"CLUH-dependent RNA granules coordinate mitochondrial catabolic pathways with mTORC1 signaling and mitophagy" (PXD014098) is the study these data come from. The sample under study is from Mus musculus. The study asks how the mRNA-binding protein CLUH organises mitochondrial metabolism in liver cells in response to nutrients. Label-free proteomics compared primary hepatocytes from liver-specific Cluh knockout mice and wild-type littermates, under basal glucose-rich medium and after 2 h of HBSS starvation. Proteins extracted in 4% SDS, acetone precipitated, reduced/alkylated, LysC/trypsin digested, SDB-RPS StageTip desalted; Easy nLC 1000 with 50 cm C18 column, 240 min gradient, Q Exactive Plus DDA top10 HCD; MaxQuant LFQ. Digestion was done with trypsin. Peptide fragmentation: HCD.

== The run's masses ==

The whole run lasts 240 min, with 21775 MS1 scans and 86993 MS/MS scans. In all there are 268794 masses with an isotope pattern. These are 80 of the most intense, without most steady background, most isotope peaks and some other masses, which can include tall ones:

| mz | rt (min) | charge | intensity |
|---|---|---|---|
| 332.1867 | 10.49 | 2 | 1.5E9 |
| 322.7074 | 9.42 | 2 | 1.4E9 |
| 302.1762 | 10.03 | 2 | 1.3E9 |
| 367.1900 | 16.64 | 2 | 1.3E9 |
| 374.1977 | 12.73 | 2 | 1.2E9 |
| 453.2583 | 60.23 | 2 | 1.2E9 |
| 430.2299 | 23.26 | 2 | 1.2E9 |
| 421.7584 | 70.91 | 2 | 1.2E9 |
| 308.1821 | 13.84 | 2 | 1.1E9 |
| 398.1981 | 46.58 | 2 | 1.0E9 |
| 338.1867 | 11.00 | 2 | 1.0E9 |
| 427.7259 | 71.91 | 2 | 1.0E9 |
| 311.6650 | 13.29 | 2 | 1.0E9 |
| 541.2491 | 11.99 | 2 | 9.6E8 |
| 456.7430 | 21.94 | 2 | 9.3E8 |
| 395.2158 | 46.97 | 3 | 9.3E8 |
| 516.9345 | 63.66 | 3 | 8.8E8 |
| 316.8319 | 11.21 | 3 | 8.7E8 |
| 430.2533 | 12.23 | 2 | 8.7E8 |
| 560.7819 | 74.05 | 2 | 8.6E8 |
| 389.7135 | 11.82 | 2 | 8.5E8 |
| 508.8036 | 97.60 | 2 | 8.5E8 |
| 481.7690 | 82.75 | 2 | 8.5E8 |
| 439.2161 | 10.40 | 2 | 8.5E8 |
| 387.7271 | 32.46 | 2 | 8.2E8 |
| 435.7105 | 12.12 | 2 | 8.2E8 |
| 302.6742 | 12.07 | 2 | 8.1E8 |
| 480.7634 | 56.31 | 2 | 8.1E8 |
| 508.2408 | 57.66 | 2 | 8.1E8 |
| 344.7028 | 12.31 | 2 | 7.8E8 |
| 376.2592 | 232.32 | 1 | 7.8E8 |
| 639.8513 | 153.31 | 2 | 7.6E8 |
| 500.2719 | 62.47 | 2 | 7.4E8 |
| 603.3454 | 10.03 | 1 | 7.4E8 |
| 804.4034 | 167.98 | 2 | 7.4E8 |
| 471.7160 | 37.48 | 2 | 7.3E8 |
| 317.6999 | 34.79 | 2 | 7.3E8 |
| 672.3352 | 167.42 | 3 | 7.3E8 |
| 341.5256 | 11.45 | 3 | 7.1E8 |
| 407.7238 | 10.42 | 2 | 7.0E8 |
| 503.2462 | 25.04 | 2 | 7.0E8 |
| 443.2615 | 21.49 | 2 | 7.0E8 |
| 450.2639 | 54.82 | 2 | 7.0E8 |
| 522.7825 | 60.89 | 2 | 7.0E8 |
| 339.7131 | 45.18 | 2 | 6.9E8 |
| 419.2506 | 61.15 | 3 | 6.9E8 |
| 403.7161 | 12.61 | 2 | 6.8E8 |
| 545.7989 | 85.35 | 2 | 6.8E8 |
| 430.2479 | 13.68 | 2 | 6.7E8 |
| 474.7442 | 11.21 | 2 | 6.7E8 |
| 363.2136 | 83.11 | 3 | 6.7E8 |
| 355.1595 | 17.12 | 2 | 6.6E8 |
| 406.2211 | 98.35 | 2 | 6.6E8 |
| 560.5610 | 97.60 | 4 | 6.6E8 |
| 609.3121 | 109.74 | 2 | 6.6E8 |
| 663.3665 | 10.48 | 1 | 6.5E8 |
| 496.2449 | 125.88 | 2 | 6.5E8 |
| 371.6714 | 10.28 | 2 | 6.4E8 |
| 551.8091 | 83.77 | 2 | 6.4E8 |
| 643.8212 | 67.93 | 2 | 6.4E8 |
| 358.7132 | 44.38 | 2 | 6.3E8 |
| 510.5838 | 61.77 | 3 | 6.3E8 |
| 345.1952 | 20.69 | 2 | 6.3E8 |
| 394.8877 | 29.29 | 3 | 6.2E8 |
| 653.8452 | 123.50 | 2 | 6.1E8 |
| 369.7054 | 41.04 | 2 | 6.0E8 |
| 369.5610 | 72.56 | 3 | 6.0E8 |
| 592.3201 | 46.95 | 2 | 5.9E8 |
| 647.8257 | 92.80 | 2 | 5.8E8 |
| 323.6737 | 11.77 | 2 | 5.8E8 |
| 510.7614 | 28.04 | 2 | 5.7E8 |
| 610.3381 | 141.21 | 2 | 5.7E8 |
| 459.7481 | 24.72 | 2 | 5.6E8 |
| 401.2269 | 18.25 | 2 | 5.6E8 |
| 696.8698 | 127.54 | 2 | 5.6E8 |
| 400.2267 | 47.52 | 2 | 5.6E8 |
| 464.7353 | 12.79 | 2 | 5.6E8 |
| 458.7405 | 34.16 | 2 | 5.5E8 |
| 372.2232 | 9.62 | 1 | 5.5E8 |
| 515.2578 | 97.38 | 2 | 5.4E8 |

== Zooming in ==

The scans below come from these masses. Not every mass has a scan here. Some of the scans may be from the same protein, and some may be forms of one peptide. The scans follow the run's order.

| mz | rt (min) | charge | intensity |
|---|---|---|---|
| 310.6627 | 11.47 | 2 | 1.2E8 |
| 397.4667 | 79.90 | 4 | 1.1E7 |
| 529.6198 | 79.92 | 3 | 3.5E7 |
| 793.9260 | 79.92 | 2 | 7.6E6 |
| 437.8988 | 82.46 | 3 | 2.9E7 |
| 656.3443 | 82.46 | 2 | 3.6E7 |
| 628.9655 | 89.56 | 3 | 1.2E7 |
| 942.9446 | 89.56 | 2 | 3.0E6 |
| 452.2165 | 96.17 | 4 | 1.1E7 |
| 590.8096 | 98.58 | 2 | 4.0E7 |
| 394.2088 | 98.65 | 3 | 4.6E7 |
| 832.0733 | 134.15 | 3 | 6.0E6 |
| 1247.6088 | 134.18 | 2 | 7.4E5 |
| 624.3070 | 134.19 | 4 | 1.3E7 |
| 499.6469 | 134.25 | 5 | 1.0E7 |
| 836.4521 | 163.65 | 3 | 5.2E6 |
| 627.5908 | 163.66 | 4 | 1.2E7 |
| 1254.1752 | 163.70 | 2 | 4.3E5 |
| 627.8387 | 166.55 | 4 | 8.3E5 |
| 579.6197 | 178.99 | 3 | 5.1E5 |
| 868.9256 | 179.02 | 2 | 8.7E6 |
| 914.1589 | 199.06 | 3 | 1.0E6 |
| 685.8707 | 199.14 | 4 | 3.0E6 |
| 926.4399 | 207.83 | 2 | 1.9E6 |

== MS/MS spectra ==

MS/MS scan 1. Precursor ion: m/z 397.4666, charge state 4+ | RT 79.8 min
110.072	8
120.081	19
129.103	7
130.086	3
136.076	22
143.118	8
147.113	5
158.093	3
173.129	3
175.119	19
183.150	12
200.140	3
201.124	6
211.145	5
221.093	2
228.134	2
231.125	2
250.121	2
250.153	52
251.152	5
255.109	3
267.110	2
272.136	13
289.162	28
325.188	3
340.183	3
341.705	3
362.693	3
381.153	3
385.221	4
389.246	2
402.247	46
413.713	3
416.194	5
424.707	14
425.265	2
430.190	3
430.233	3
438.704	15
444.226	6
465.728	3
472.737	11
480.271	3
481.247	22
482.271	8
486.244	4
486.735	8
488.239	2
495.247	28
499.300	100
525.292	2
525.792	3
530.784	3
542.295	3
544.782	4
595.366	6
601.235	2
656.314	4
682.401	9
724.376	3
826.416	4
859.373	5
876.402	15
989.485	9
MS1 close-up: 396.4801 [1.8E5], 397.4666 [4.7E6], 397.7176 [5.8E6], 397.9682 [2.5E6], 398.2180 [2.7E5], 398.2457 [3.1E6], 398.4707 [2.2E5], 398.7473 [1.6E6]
Annotated peaks: 499.300 is y4, 250.153 is y4++, 402.247 is y3, 495.247 is b8++, 289.162 is y2, 136.076 is Imm-Y, 120.081 is Imm-F, 175.119 is y1, 438.704 is b7++, 876.402 is b7, 272.136 is y2-NH3, 183.150 is internal PL-CO, 989.485 is b8, 486.735 is b8-NH3++, 482.271 is y4-NH3, 110.072 is Imm-H, 859.373 is b7-NH3, 211.145 is internal PL, 544.782 is b9++, 656.314 is b5, 486.244 is b8-H2O++, 385.221 is y3-NH3, 381.153 is internal HEN, 430.190 is b7-NH3++, 158.093 is y1-NH3, 325.188 is internal PLN, 200.140 is internal LN-CO, 221.093 is internal YG, 228.134 is internal LN, 267.110 is internal HE
Putative peptide: FKHENYGLVPLNR 0.98

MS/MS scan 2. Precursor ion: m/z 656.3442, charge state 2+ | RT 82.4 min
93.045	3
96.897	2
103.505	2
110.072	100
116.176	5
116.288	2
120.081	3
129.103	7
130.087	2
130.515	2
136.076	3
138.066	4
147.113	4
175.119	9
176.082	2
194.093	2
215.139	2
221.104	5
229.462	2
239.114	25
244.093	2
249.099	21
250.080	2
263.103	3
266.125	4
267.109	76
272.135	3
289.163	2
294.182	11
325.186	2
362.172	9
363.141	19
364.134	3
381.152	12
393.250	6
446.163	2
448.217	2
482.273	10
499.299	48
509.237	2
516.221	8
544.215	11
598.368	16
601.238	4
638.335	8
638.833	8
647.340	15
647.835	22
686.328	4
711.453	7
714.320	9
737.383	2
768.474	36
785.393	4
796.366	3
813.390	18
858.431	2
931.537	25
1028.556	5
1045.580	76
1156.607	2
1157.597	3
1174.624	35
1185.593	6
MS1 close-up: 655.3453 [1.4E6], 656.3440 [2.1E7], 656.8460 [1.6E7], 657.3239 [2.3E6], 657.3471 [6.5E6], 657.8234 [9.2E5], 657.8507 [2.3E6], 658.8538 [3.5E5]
Compared with scan 1, this peptide measures about 275.16 Da lighter. Recurring here: scan 1's y1, y2 and y4. Moved by the same mass: scan 1's b5 to 381.152 (b3 here), b7 to 601.238 (b5 here), b8 to 714.320 (b6 here).
Annotated peaks: 110.072 is Imm-H, 1045.580 is y9, 267.109 is b2, 499.299 is y4, 768.474 is y7, 1174.624 is y10, 931.537 is y8, 239.114 is a2, 647.835 is parent-NH3++, 249.099 is b2-H2O, 363.141 is b3-H2O, 813.390 is b7, 598.368 is y5, 647.340 is parent-H2O++, 381.152 is b3, 544.215 is b4, 482.273 is y4-NH3, 175.119 is y1, 714.320 is b6, 516.221 is a4, 711.453 is y6, 1028.556 is y9-NH3, 601.238 is b5, 785.393 is a7, 686.328 is a6, 1157.597 is y10-NH3, 136.076 is Imm-Y, 272.135 is y2-NH3, 796.366 is b7-NH3, 289.163 is y2, 244.093 is internal EN, 325.186 is internal PLN, 448.217 is internal NYGL, 1156.607 is y10-H2O
Putative peptide: HENYGLVPLNR 0.99

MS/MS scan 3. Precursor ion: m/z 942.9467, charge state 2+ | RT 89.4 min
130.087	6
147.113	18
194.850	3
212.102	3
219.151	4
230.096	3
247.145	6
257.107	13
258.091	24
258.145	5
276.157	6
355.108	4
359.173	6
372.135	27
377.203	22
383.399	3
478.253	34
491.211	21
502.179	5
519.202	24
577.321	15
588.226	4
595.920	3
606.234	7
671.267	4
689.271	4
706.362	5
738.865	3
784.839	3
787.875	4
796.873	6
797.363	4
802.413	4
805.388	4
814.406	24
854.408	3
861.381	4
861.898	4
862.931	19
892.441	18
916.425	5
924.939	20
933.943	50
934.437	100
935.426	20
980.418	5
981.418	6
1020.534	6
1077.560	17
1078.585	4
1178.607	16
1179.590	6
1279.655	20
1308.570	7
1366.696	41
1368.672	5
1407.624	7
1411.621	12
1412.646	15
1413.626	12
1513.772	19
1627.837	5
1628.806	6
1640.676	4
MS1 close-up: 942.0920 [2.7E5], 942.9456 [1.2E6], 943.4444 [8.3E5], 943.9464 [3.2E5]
Annotated peaks: 934.437 is parent-NH3++, 933.943 is parent-H2O++, 1366.696 is y12, 478.253 is y4, 372.135 is b3, 519.202 is b4, 814.406 is y14++, 258.091 is b2, 377.203 is y3, 491.211 is a4, 1279.655 is y11, 1513.772 is y13, 862.931 is y15++, 147.113 is y1, 892.441 is y7, 1077.560 is y9, 1178.607 is y10, 577.321 is y5, 1407.624 is b12, 1308.570 is b11, 606.234 is b5, 130.087 is y1-NH3, 276.157 is y2, 1020.534 is y8, 359.173 is internal PNF, 502.179 is b4-NH3, 706.362 is y6, 258.145 is y2-H2O, 355.108 is b3-NH3, 588.226 is b5-H2O, 689.271 is b6-H2O, 861.381 is b15-NH3++, 854.408 is y15-NH3++, 212.102 is internal PN, 230.096 is a2
Putative peptide: C(cam)PNFSTTGKWEVTTEK 0.99

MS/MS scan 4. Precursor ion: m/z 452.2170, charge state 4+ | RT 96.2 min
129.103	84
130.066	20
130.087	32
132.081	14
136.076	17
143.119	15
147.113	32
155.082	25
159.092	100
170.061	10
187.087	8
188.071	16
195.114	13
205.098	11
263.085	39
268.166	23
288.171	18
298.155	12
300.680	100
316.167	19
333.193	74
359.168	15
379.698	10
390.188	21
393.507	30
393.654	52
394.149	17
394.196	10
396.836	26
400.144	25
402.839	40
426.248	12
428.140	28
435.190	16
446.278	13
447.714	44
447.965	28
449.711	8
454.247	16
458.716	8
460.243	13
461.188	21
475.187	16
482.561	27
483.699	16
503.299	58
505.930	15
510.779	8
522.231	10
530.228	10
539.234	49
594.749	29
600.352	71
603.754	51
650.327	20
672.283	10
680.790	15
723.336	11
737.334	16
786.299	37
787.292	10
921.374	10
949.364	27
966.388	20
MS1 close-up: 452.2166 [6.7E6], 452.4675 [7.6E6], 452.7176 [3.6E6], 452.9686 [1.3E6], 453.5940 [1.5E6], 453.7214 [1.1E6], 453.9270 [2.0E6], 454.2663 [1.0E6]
Annotated peaks: 159.092 is Imm-W, 300.680 is y5++, 129.103 is y1-H2O, 333.193 is y2, 600.352 is y5, 503.299 is y4, 393.654 is b6++, 603.754 is b9++, 539.234 is b8++, 447.714 is parent-H2O++++, 402.839 is b9+++, 263.085 is a2, 786.299 is b6, 147.113 is y1, 130.087 is y1-NH3, 594.749 is b9-H2O++, 428.140 is b3, 447.965 is parent-NH3++++, 949.364 is b7, 155.082 is internal PG, 400.144 is a3, 268.166 is internal PGI, 316.167 is y2-NH3, 136.076 is Imm-Y, 737.334 is b12++, 435.190 is b10+++, 475.187 is b7++, 454.247 is internal PGIW, 680.790 is b11++, 359.168 is internal SRD, 505.930 is y12+++, 446.278 is y3, 460.243 is y11+++, 379.698 is y12++++, 522.231 is internal SRDY, 921.374 is a7, 672.283 is b11-NH3++, 530.228 is b8-H2O++, 510.779 is y8++
Putative peptide: C(pyrocam)FHSRDYKEPGIWK 0.70

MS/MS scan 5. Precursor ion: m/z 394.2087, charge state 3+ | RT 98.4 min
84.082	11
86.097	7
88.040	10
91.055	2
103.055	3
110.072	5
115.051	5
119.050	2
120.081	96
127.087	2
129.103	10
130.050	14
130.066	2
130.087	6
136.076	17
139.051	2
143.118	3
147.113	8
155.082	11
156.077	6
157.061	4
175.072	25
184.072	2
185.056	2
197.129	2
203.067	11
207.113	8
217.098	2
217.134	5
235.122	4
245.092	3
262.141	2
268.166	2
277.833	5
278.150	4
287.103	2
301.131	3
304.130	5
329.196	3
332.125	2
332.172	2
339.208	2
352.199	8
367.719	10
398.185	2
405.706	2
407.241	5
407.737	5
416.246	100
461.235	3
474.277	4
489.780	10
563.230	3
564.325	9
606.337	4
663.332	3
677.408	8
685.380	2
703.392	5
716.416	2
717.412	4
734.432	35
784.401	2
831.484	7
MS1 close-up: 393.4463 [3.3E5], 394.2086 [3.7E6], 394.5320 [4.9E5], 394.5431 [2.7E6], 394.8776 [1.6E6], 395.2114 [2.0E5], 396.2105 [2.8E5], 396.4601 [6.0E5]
Annotated peaks: 416.246 is y7++, 120.081 is Imm-F, 734.432 is y6, 175.072 is a2, 155.082 is internal PG, 84.082 is Imm-K-NH3, 203.067 is b2, 88.040 is a1, 367.719 is y6++, 489.780 is y8++, 129.103 is y1-H2O, 564.325 is y4, 147.113 is y1, 677.408 is y5, 86.097 is Imm-L/I, 831.484 is y7, 130.087 is y1-NH3, 277.833 is y7+++, 217.134 is y3-NH3++, 717.412 is y6-NH3, 332.125 is b3-H2O, 127.087 is internal PG-CO, 185.056 is b2-H2O, 339.208 is y5++, 268.166 is internal PGL, 685.380 is internal PGLNRF
Putative peptide: DSFPGLNRFK 0.99

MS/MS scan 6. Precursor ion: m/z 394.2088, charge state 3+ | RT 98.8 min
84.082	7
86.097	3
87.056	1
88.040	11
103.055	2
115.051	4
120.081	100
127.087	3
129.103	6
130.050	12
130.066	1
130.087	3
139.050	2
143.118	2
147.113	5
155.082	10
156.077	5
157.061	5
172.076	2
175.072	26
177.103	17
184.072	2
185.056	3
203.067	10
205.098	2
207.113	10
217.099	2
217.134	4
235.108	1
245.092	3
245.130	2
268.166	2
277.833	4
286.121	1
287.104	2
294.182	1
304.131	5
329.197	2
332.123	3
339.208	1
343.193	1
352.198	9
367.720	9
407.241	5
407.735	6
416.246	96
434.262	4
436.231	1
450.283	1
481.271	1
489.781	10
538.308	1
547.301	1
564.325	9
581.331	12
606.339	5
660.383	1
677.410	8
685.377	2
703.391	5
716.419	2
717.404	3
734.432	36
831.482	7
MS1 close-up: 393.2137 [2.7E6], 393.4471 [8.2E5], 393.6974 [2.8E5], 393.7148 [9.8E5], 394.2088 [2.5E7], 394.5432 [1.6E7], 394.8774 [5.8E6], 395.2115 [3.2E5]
Same precursor as scan 5 and at about the same time. Recurring here: scan 5's y5, y5++, y6, y6++, y7, y7++, y7+++ and y8++.
Annotated peaks: 120.081 is Imm-F, 416.246 is y7++, 734.432 is y6, 175.072 is a2, 88.040 is a1, 489.781 is y8++, 207.113 is internal SF-CO, 155.082 is internal PG, 203.067 is b2, 564.325 is y4, 367.720 is y6++, 677.410 is y5, 84.082 is Imm-K-NH3, 831.482 is y7, 407.735 is y7-NH3++, 129.103 is y1-H2O, 147.113 is y1, 277.833 is y7+++, 217.134 is y3-NH3++, 130.087 is y1-NH3, 86.097 is Imm-L/I, 717.404 is y6-NH3, 185.056 is b2-H2O, 332.123 is b3-H2O, 127.087 is internal PG-CO, 217.099 is internal SF-H2O, 245.130 is internal FP, 685.377 is internal PGLNRF, 268.166 is internal PGL, 235.108 is internal SF, 538.308 is internal PGLNR, 294.182 is y2, 547.301 is y4-NH3, 481.271 is y8-NH3++, 339.208 is y5++, 450.283 is y3, 87.056 is Imm-N, 660.383 is y5-NH3
Putative peptide: DSFPGLNRFK 0.99

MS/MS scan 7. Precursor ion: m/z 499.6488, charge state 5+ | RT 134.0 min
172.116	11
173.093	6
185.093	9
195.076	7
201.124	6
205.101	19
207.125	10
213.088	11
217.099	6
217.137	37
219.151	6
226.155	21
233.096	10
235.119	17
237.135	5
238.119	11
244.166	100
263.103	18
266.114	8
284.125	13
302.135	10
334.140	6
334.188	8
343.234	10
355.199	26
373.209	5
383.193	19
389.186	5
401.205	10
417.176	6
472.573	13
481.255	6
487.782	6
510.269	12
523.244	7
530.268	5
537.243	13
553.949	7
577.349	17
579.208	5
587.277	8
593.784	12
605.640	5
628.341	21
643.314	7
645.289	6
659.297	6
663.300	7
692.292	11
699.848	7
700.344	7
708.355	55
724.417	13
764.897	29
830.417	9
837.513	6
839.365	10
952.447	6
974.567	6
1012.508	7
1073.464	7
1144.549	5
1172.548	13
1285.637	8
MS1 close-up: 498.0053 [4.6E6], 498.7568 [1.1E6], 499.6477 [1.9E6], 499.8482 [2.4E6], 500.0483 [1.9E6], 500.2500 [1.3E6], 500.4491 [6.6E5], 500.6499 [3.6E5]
Annotated peaks: 244.166 is y2, 708.355 is y12++, 764.897 is y13++, 226.155 is y2-H2O, 628.341 is y11++, 383.193 is b4-H2O, 205.101 is internal TM-CO, 263.103 is internal FD, 577.349 is y5, 235.119 is internal PH, 284.125 is b3-H2O, 472.573 is y12+++, 724.417 is y6, 510.269 is y13+++, 213.088 is b2-H2O, 401.205 is b4, 302.135 is b3, 233.096 is internal TM, 207.125 is internal PH-CO, 343.234 is y3, 830.417 is y14++, 334.188 is internal PHV, 663.300 is b6, 553.949 is y14+++, 700.344 is y12-NH3++ isotope, 699.848 is y12-NH3++, 974.567 is y8, 334.140 is internal FDA, 487.782 is y8++, 645.289 is b6-H2O, 173.093 is internal TA, 481.255 is internal FPHV, 530.268 is b5-H2O, 373.209 is a4, 237.135 is internal HV
Putative peptide: ETAVFDATMIC(cam)SGHHIFPHVPK 0.99

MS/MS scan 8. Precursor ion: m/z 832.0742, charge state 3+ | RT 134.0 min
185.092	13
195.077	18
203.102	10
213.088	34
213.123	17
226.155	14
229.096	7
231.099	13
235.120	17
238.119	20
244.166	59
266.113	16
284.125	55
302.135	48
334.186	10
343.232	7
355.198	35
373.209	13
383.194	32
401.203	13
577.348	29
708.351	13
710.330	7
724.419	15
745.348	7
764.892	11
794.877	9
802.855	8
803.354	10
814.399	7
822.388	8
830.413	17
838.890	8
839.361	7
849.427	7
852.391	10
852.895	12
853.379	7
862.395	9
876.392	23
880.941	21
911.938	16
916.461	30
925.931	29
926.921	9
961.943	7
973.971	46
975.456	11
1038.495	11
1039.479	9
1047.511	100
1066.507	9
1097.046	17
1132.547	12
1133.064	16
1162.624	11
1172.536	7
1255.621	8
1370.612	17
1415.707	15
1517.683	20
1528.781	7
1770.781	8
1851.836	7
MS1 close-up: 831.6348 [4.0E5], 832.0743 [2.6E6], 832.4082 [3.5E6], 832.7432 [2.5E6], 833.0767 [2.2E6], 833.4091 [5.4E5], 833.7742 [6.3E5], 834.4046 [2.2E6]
The same neutral mass as scan 7, in a different charge state and at about the same time. Shared peaks include that scan's b4, y2, y3, y5, y6, y12++, y13++ and y14++.
Annotated peaks: 1047.511 is y18++, 244.166 is y2, 284.125 is b3-H2O, 302.135 is b3, 973.971 is y17++, 213.088 is b2-H2O, 383.194 is b4-H2O, 916.461 is y16++, 577.348 is y5, 880.941 is y15++, 235.120 is internal PH, 830.413 is y14++, 1097.046 is y19++, 724.419 is y6, 1415.707 is y12, 226.155 is y2-H2O, 373.209 is a4, 231.099 is b2, 708.351 is y12++, 401.203 is b4, 1132.547 is y20++, 764.892 is y13++, 1038.495 is y18-H2O++, 334.186 is internal PHV, 203.102 is a2, 1770.781 is b16, 1528.781 is y13, 343.232 is y3
Putative peptide: ETAVFDATMIC(cam)SGHHIFPHVPK 0.99

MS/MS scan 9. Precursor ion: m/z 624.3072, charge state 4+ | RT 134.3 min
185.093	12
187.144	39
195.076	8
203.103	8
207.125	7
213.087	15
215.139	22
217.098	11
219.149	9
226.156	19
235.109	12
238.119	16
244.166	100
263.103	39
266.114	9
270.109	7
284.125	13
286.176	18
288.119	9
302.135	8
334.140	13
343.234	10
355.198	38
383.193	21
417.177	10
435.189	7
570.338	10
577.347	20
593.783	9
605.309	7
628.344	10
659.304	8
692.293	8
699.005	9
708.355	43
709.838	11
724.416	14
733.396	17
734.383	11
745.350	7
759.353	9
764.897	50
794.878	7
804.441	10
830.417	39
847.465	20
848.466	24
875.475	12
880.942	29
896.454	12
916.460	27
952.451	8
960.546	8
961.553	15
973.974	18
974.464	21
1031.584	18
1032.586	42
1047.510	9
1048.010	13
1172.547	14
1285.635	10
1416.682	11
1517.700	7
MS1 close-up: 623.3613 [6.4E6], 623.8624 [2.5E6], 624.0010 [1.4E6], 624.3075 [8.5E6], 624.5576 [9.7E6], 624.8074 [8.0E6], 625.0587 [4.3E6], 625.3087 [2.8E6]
Same neutral mass as scan 8, at another charge and at about the same time. Recurring here: scan 8's y6, y12++, y13++, y14++, y15++, y16++, y17++ and y18++.
Annotated peaks: 244.166 is y2, 764.897 is y13++, 708.355 is y12++, 830.417 is y14++, 880.942 is y15++, 916.460 is y16++, 383.193 is b4-H2O, 577.347 is y5, 226.156 is y2-H2O, 973.974 is y17++, 213.087 is b2-H2O, 724.416 is y6, 334.140 is internal FDA, 284.125 is b3-H2O, 1048.010 is y18++ isotope, 628.344 is y11++, 343.234 is y3, 1047.510 is y18++, 288.119 is internal DAT, 203.103 is a2, 302.135 is b3, 270.109 is internal DAT-H2O, 435.189 is internal FDAT
Putative peptide: ETAVFDATMIC(cam)SGHHIFPHVPK 0.99

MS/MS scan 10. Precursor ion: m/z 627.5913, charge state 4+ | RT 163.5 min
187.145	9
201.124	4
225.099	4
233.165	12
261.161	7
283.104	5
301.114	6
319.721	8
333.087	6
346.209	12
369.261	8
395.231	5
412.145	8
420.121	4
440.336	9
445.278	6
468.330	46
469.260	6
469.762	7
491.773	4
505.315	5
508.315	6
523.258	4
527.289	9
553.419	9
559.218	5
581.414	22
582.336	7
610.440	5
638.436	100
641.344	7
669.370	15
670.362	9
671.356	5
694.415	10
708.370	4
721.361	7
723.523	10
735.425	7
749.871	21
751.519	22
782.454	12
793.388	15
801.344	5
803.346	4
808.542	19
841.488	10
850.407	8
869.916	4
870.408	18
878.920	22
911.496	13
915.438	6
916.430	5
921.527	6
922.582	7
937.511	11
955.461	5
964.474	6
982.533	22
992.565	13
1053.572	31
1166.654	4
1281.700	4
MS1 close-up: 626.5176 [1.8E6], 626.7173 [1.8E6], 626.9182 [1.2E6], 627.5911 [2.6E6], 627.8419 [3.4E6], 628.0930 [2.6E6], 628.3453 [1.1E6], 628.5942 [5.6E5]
Annotated peaks: 638.436 is b6, 468.330 is b4, 1053.572 is y10, 982.533 is y9, 878.920 is y17++, 751.519 is b7, 581.414 is b5, 749.871 is y14++, 808.542 is b8, 870.408 is y17-NH3++, 793.388 is y15++, 669.370 is y6, 911.496 is y8, 782.454 is y7, 346.209 is y3, 723.523 is a7, 553.419 is a5, 527.289 is y10++, 440.336 is a4, 850.407 is y16++, 319.721 is b6++, 369.261 is b3, 641.344 is y12++, 582.336 is y5, 922.582 is b9, 721.361 is y13++, 445.278 is y4, 333.087 is internal GC(cam)D, 955.461 is y19-NH3++, 505.315 is b10++, 671.356 is b13++, 610.440 is a6, 491.773 is y9++, 869.916 is y17-H2O++, 1166.654 is y11, 201.124 is internal LS, 420.121 is internal SGC(cam)D, 225.099 is internal SH
Putative peptide: RVLVIGLGNSGC(cam)DIAAELSHVAQK 0.99

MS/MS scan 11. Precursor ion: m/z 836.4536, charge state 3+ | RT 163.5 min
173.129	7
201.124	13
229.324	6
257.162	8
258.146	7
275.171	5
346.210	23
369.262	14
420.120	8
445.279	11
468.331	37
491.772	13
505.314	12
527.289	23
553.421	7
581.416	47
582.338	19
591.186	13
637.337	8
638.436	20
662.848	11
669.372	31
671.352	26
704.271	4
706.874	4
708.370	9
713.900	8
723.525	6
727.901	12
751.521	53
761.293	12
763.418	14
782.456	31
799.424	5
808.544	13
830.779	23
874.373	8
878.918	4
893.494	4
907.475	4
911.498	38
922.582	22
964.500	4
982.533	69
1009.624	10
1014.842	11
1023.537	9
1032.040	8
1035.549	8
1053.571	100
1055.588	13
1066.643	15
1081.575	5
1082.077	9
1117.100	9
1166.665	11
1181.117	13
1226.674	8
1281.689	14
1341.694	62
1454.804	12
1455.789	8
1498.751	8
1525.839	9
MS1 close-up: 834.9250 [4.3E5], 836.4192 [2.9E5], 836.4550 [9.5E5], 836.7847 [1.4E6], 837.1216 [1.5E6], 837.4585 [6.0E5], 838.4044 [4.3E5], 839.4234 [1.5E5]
Same neutral mass as scan 10, at another charge and at about the same time. The peaks in common include that scan's y7, y8, y9, y9++, y10, y10++, y11 and y17++.
Annotated peaks: 1053.571 is y10, 982.533 is y9, 1341.694 is b13, 751.521 is b7, 581.416 is b5, 911.498 is y8, 468.331 is b4, 669.372 is y6, 782.456 is y7, 671.352 is b13++, 346.210 is y3, 527.289 is y10++, 830.779 is parent-NH3+++, 922.582 is b9, 638.436 is b6, 582.338 is y5, 1066.643 is b11, 763.418 is b15++, 1281.689 is y12, 369.262 is b3, 808.544 is b8, 1181.117 is b23++, 201.124 is internal LS, 491.772 is y9++, 1454.804 is b14, 505.314 is b10++, 727.901 is b14++, 445.279 is y4, 1166.665 is y11, 662.848 is b13-NH3++, 1009.624 is b10, 1525.839 is b15, 1082.077 is b21++ isotope, 1023.537 is b20-NH3++, 1117.100 is b22++, 420.120 is internal SGC(cam)D, 1032.040 is b20++, 257.162 is y2-H2O, 1035.549 is y10-H2O, 1498.751 is y14, 1226.674 is b12, 553.421 is a5, 173.129 is internal LS-CO, 258.146 is y2-NH3, 723.525 is a7, 1081.575 is b21++, 275.171 is y2, 878.918 is y17++, 893.494 is y8-H2O
Putative peptide: RVLVIGLGNSGC(cam)DIAAELSHVAQK 0.99

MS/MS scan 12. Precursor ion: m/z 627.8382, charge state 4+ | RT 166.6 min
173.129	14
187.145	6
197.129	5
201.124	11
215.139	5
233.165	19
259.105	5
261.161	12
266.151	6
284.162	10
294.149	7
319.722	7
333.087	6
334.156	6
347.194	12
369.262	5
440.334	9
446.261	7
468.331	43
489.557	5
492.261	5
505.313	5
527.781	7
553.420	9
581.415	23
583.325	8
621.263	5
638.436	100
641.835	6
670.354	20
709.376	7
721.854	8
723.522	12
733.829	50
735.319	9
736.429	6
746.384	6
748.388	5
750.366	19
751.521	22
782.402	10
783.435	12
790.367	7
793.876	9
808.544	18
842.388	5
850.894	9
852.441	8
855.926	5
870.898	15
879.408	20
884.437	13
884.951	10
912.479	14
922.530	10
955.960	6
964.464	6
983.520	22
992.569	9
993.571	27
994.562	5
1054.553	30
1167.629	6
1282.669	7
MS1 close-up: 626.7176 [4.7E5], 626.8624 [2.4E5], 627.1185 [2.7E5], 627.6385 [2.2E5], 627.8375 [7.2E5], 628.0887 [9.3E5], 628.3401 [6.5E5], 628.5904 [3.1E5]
Against scan 11, the neutral mass is about 0.98 Da heavier. Shared peaks include scan 11's b3, b4, b5, b6, b7, b8 and b10++. Shifted by that mass: scan 11's y3 to 347.194, y4 to 446.261, y5 to 583.325, y6 to 670.354, y7 to 783.435.
Annotated peaks: 638.436 is b6, 468.331 is b4, 1054.553 is y10, 581.415 is b5, 751.521 is b7, 983.520 is y9, 879.408 is y17++, 670.354 is y6, 750.366 is y14++, 808.544 is b8, 870.898 is y17-NH3++, 912.479 is y8, 173.129 is internal LS-CO, 723.522 is a7, 347.194 is y3, 783.435 is y7, 201.124 is internal LS, 793.876 is y15++, 440.334 is a4, 553.420 is a5, 850.894 is y16++, 583.325 is y5, 721.854 is y13++, 527.781 is y10++, 446.261 is y4, 319.722 is b6++, 1282.669 is y12, 1167.629 is y11, 641.835 is y12++, 955.960 is y19-NH3++, 333.087 is internal GC(cam)D, 964.464 is y19++, 369.262 is b3, 842.388 is y16-NH3++, 505.313 is b10++, 492.261 is y9++, 259.105 is internal GNS
Putative peptide: RVLVIGLGNSGC(cam)DIAAELSHVAQ(deam)K 0.98

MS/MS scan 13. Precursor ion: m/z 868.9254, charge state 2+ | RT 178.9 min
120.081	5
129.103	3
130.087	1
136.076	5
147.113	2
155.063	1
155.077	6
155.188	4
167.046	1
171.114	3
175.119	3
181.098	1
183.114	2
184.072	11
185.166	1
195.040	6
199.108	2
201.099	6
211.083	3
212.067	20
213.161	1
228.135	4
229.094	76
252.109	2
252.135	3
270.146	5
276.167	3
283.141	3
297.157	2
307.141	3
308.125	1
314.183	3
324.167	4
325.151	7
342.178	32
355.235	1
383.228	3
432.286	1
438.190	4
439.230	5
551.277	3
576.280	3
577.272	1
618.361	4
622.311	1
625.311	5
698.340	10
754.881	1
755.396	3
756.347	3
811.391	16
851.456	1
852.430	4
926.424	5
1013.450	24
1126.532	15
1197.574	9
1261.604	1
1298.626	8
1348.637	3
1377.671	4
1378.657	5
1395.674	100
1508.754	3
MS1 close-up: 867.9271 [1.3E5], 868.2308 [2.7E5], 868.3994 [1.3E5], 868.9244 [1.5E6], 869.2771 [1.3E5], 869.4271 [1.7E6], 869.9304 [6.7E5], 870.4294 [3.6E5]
Annotated peaks: 1395.674 is y11, 229.094 is b2, 342.178 is b3, 1013.450 is y7, 212.067 is b2-NH3, 811.391 is y5, 1126.532 is y8, 698.340 is y11++, 1197.574 is y9, 1298.626 is b11, 325.151 is b3-NH3, 201.099 is a2, 136.076 is Imm-Y, 439.230 is b4, 270.146 is internal PTA, 926.424 is y6, 625.311 is y4, 1378.657 is y11-NH3, 1377.671 is y11-H2O, 228.135 is internal NL, 324.167 is b3-H2O, 383.228 is internal LPTA, 1508.754 is y12, 175.119 is y1, 252.135 is internal PTA-H2O, 276.167 is y2, 314.183 is a3, 211.083 is b2-H2O, 171.114 is internal PT-CO, 199.108 is internal PT, 181.098 is internal PT-H2O, 754.881 is y12++
Putative peptide: NNLPTAISDWWYTR 0.99

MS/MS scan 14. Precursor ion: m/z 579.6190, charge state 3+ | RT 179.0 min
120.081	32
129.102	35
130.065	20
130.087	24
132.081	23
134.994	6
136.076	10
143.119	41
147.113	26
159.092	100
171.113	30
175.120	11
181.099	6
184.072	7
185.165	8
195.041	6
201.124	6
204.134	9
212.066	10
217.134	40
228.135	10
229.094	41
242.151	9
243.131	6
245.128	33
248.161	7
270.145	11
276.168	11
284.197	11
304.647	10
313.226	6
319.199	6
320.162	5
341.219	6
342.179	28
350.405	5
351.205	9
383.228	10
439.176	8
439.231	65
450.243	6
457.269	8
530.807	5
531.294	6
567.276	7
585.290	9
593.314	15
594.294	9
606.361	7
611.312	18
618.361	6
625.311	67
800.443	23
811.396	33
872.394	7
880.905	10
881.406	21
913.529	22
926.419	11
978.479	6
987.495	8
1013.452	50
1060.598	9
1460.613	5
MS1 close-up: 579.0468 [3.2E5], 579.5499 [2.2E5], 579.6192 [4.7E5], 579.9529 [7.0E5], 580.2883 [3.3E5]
Same neutral mass as scan 13, in a different charge state and at about the same time. The peaks in common include that scan's b3, b4, y1, y2, y4, y5, y6 and y7.
Annotated peaks: 159.092 is Imm-W, 625.311 is y4, 439.231 is b4, 1013.452 is y7, 229.094 is b2, 811.396 is y5, 342.179 is b3, 611.312 is b6, 270.145 is internal PTA, 926.419 is y6, 276.168 is y2, 175.120 is y1, 383.228 is internal LPTA, 228.135 is internal NL, 304.647 is y4-NH3++, 136.076 is Imm-Y, 212.066 is b2-NH3, 585.290 is internal PTAISD, 594.294 is b6-NH3, 201.124 is internal IS
Putative peptide: NNLPTAISDWWYTR 0.99

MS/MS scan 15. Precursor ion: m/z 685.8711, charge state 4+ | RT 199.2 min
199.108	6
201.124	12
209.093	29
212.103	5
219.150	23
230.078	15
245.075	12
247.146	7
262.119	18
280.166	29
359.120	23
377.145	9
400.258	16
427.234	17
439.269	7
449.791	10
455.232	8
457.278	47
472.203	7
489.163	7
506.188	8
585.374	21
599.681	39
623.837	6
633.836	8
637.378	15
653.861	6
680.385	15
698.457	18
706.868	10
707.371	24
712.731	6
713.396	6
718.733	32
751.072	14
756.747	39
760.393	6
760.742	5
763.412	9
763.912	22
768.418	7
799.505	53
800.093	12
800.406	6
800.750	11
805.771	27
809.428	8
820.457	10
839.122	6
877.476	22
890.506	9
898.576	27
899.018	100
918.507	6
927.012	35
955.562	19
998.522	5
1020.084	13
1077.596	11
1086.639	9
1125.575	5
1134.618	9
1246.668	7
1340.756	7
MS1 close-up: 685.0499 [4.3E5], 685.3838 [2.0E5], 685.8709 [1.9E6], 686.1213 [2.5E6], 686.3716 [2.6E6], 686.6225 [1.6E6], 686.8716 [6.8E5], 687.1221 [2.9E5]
Annotated peaks: 899.018 is y16++, 799.505 is y7, 457.278 is y4, 599.681 is y16+++, 756.747 is y20+++, 718.733 is y19+++, 209.093 is b2-H2O, 898.576 is y8, 805.771 is y21+++, 359.120 is internal NDE, 219.150 is internal VF-CO, 585.374 is y5, 955.562 is y17++, 698.457 is y6, 262.119 is internal FN, 400.258 is y7++, 230.078 is internal ND, 637.378 is y17+++, 680.385 is y12++, 1020.084 is y18++, 201.124 is internal VT, 1077.596 is y19++, 449.791 is y8++, 1134.618 is y20++, 377.145 is internal FND, 1086.639 is y10, 890.506 is y16-NH3++, 506.188 is internal FNDE, 455.232 is b4-H2O, 1246.668 is y11, 472.203 is internal NDEL, 439.269 is y4-H2O, 247.146 is internal VF, 199.108 is a2, 623.837 is y11++, 212.103 is internal PN
Putative peptide: EPVFNDELPARILC(cam)GMVTIKPNVK 0.99

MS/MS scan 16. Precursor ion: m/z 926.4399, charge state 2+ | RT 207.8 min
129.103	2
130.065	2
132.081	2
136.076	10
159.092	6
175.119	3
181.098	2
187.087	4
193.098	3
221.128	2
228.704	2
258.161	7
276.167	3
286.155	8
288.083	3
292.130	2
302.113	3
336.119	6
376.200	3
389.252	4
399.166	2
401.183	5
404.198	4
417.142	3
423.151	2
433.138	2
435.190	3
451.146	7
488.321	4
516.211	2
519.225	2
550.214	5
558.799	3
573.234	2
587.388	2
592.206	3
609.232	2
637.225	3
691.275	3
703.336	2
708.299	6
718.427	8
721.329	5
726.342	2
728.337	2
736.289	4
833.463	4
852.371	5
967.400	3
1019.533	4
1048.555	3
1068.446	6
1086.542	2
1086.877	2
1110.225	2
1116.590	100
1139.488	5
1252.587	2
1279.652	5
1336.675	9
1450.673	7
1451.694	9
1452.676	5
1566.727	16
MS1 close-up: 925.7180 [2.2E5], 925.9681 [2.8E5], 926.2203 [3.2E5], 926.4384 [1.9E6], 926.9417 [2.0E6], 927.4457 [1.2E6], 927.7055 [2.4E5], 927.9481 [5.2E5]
Annotated peaks: 1116.590 is y9, 1566.727 is y13, 136.076 is Imm-Y, 1336.675 is y11, 1451.694 is y12, 286.155 is b2, 718.427 is y6, 258.161 is a2, 451.146 is internal DDGY, 708.299 is a6, 336.119 is internal DGY, 159.092 is Imm-W, 1279.652 is y10, 401.183 is b3, 736.289 is b6, 488.321 is y4, 389.252 is y3, 833.463 is y7, 1019.533 is y8, 302.113 is internal WD, 175.119 is y1, 276.167 is y2, 288.083 is internal DDG, 558.799 is y9++, 417.142 is internal WDD, 516.211 is b4, 587.388 is y5, 573.234 is b5, 399.166 is internal PWD
Putative peptide: VWDDGYPWDMVVLTR 0.99

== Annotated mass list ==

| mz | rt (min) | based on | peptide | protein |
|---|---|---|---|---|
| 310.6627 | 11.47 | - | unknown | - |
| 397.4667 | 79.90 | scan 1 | FKHENYGLVPLNR | Fmo3 |
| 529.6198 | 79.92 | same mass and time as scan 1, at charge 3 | FKHENYGLVPLNR | Fmo3 |
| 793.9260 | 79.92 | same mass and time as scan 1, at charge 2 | FKHENYGLVPLNR | Fmo3 |
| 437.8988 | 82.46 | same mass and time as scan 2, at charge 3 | HENYGLVPLNR | Fmo3 |
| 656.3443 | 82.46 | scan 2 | HENYGLVPLNR | Fmo3 |
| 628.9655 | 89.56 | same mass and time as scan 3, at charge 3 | C(cam)PNFSTTGKWEVTTEK | Fmo3 |
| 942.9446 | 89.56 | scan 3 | C(cam)PNFSTTGKWEVTTEK | Fmo3 |
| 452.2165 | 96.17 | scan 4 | C(pyrocam)FHSRDYKEPGIWK (uncertain) | Fmo3, if the peptide is right |
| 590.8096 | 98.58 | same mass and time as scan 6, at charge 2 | DSFPGLNRFK | Fmo3 |
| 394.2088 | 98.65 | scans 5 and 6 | DSFPGLNRFK | Fmo3 |
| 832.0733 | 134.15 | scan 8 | ETAVFDATMIC(cam)SGHHIFPHVPK | Fmo3 |
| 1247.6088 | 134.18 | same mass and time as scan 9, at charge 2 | ETAVFDATMIC(cam)SGHHIFPHVPK | Fmo3 |
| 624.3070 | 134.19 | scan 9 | ETAVFDATMIC(cam)SGHHIFPHVPK | Fmo3 |
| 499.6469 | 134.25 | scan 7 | ETAVFDATMIC(cam)SGHHIFPHVPK | Fmo3 |
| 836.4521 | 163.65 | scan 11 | RVLVIGLGNSGC(cam)DIAAELSHVAQK | Fmo3 |
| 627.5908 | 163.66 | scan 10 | RVLVIGLGNSGC(cam)DIAAELSHVAQK | Fmo3 |
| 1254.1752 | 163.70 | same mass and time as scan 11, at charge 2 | RVLVIGLGNSGC(cam)DIAAELSHVAQK | Fmo3 |
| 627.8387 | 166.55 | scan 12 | RVLVIGLGNSGC(cam)DIAAELSHVAQ(deam)K | Fmo3 |
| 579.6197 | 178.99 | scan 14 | NNLPTAISDWWYTR | Fmo3 |
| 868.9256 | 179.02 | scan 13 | NNLPTAISDWWYTR | Fmo3 |
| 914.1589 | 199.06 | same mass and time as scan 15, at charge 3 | EPVFNDELPARILC(cam)GMVTIKPNVK | Fmo3 |
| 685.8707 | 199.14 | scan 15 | EPVFNDELPARILC(cam)GMVTIKPNVK | Fmo3 |
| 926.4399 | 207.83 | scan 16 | VWDDGYPWDMVVLTR | Fmo3 |

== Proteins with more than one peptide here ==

- Scans 1, 2, 3, 5, 6, 7, 8, 9, 10, 11, 12, 13, 14, 15 and 16: 9 peptides of Flavin-containing monooxygenase 3 (Fmo3, P97501). These scans cover residues 116-131, 136-167, 186-209, 224-238, 245-258, 264-276 and 281-304 of its 534 residues. Scan 4 may belong here too.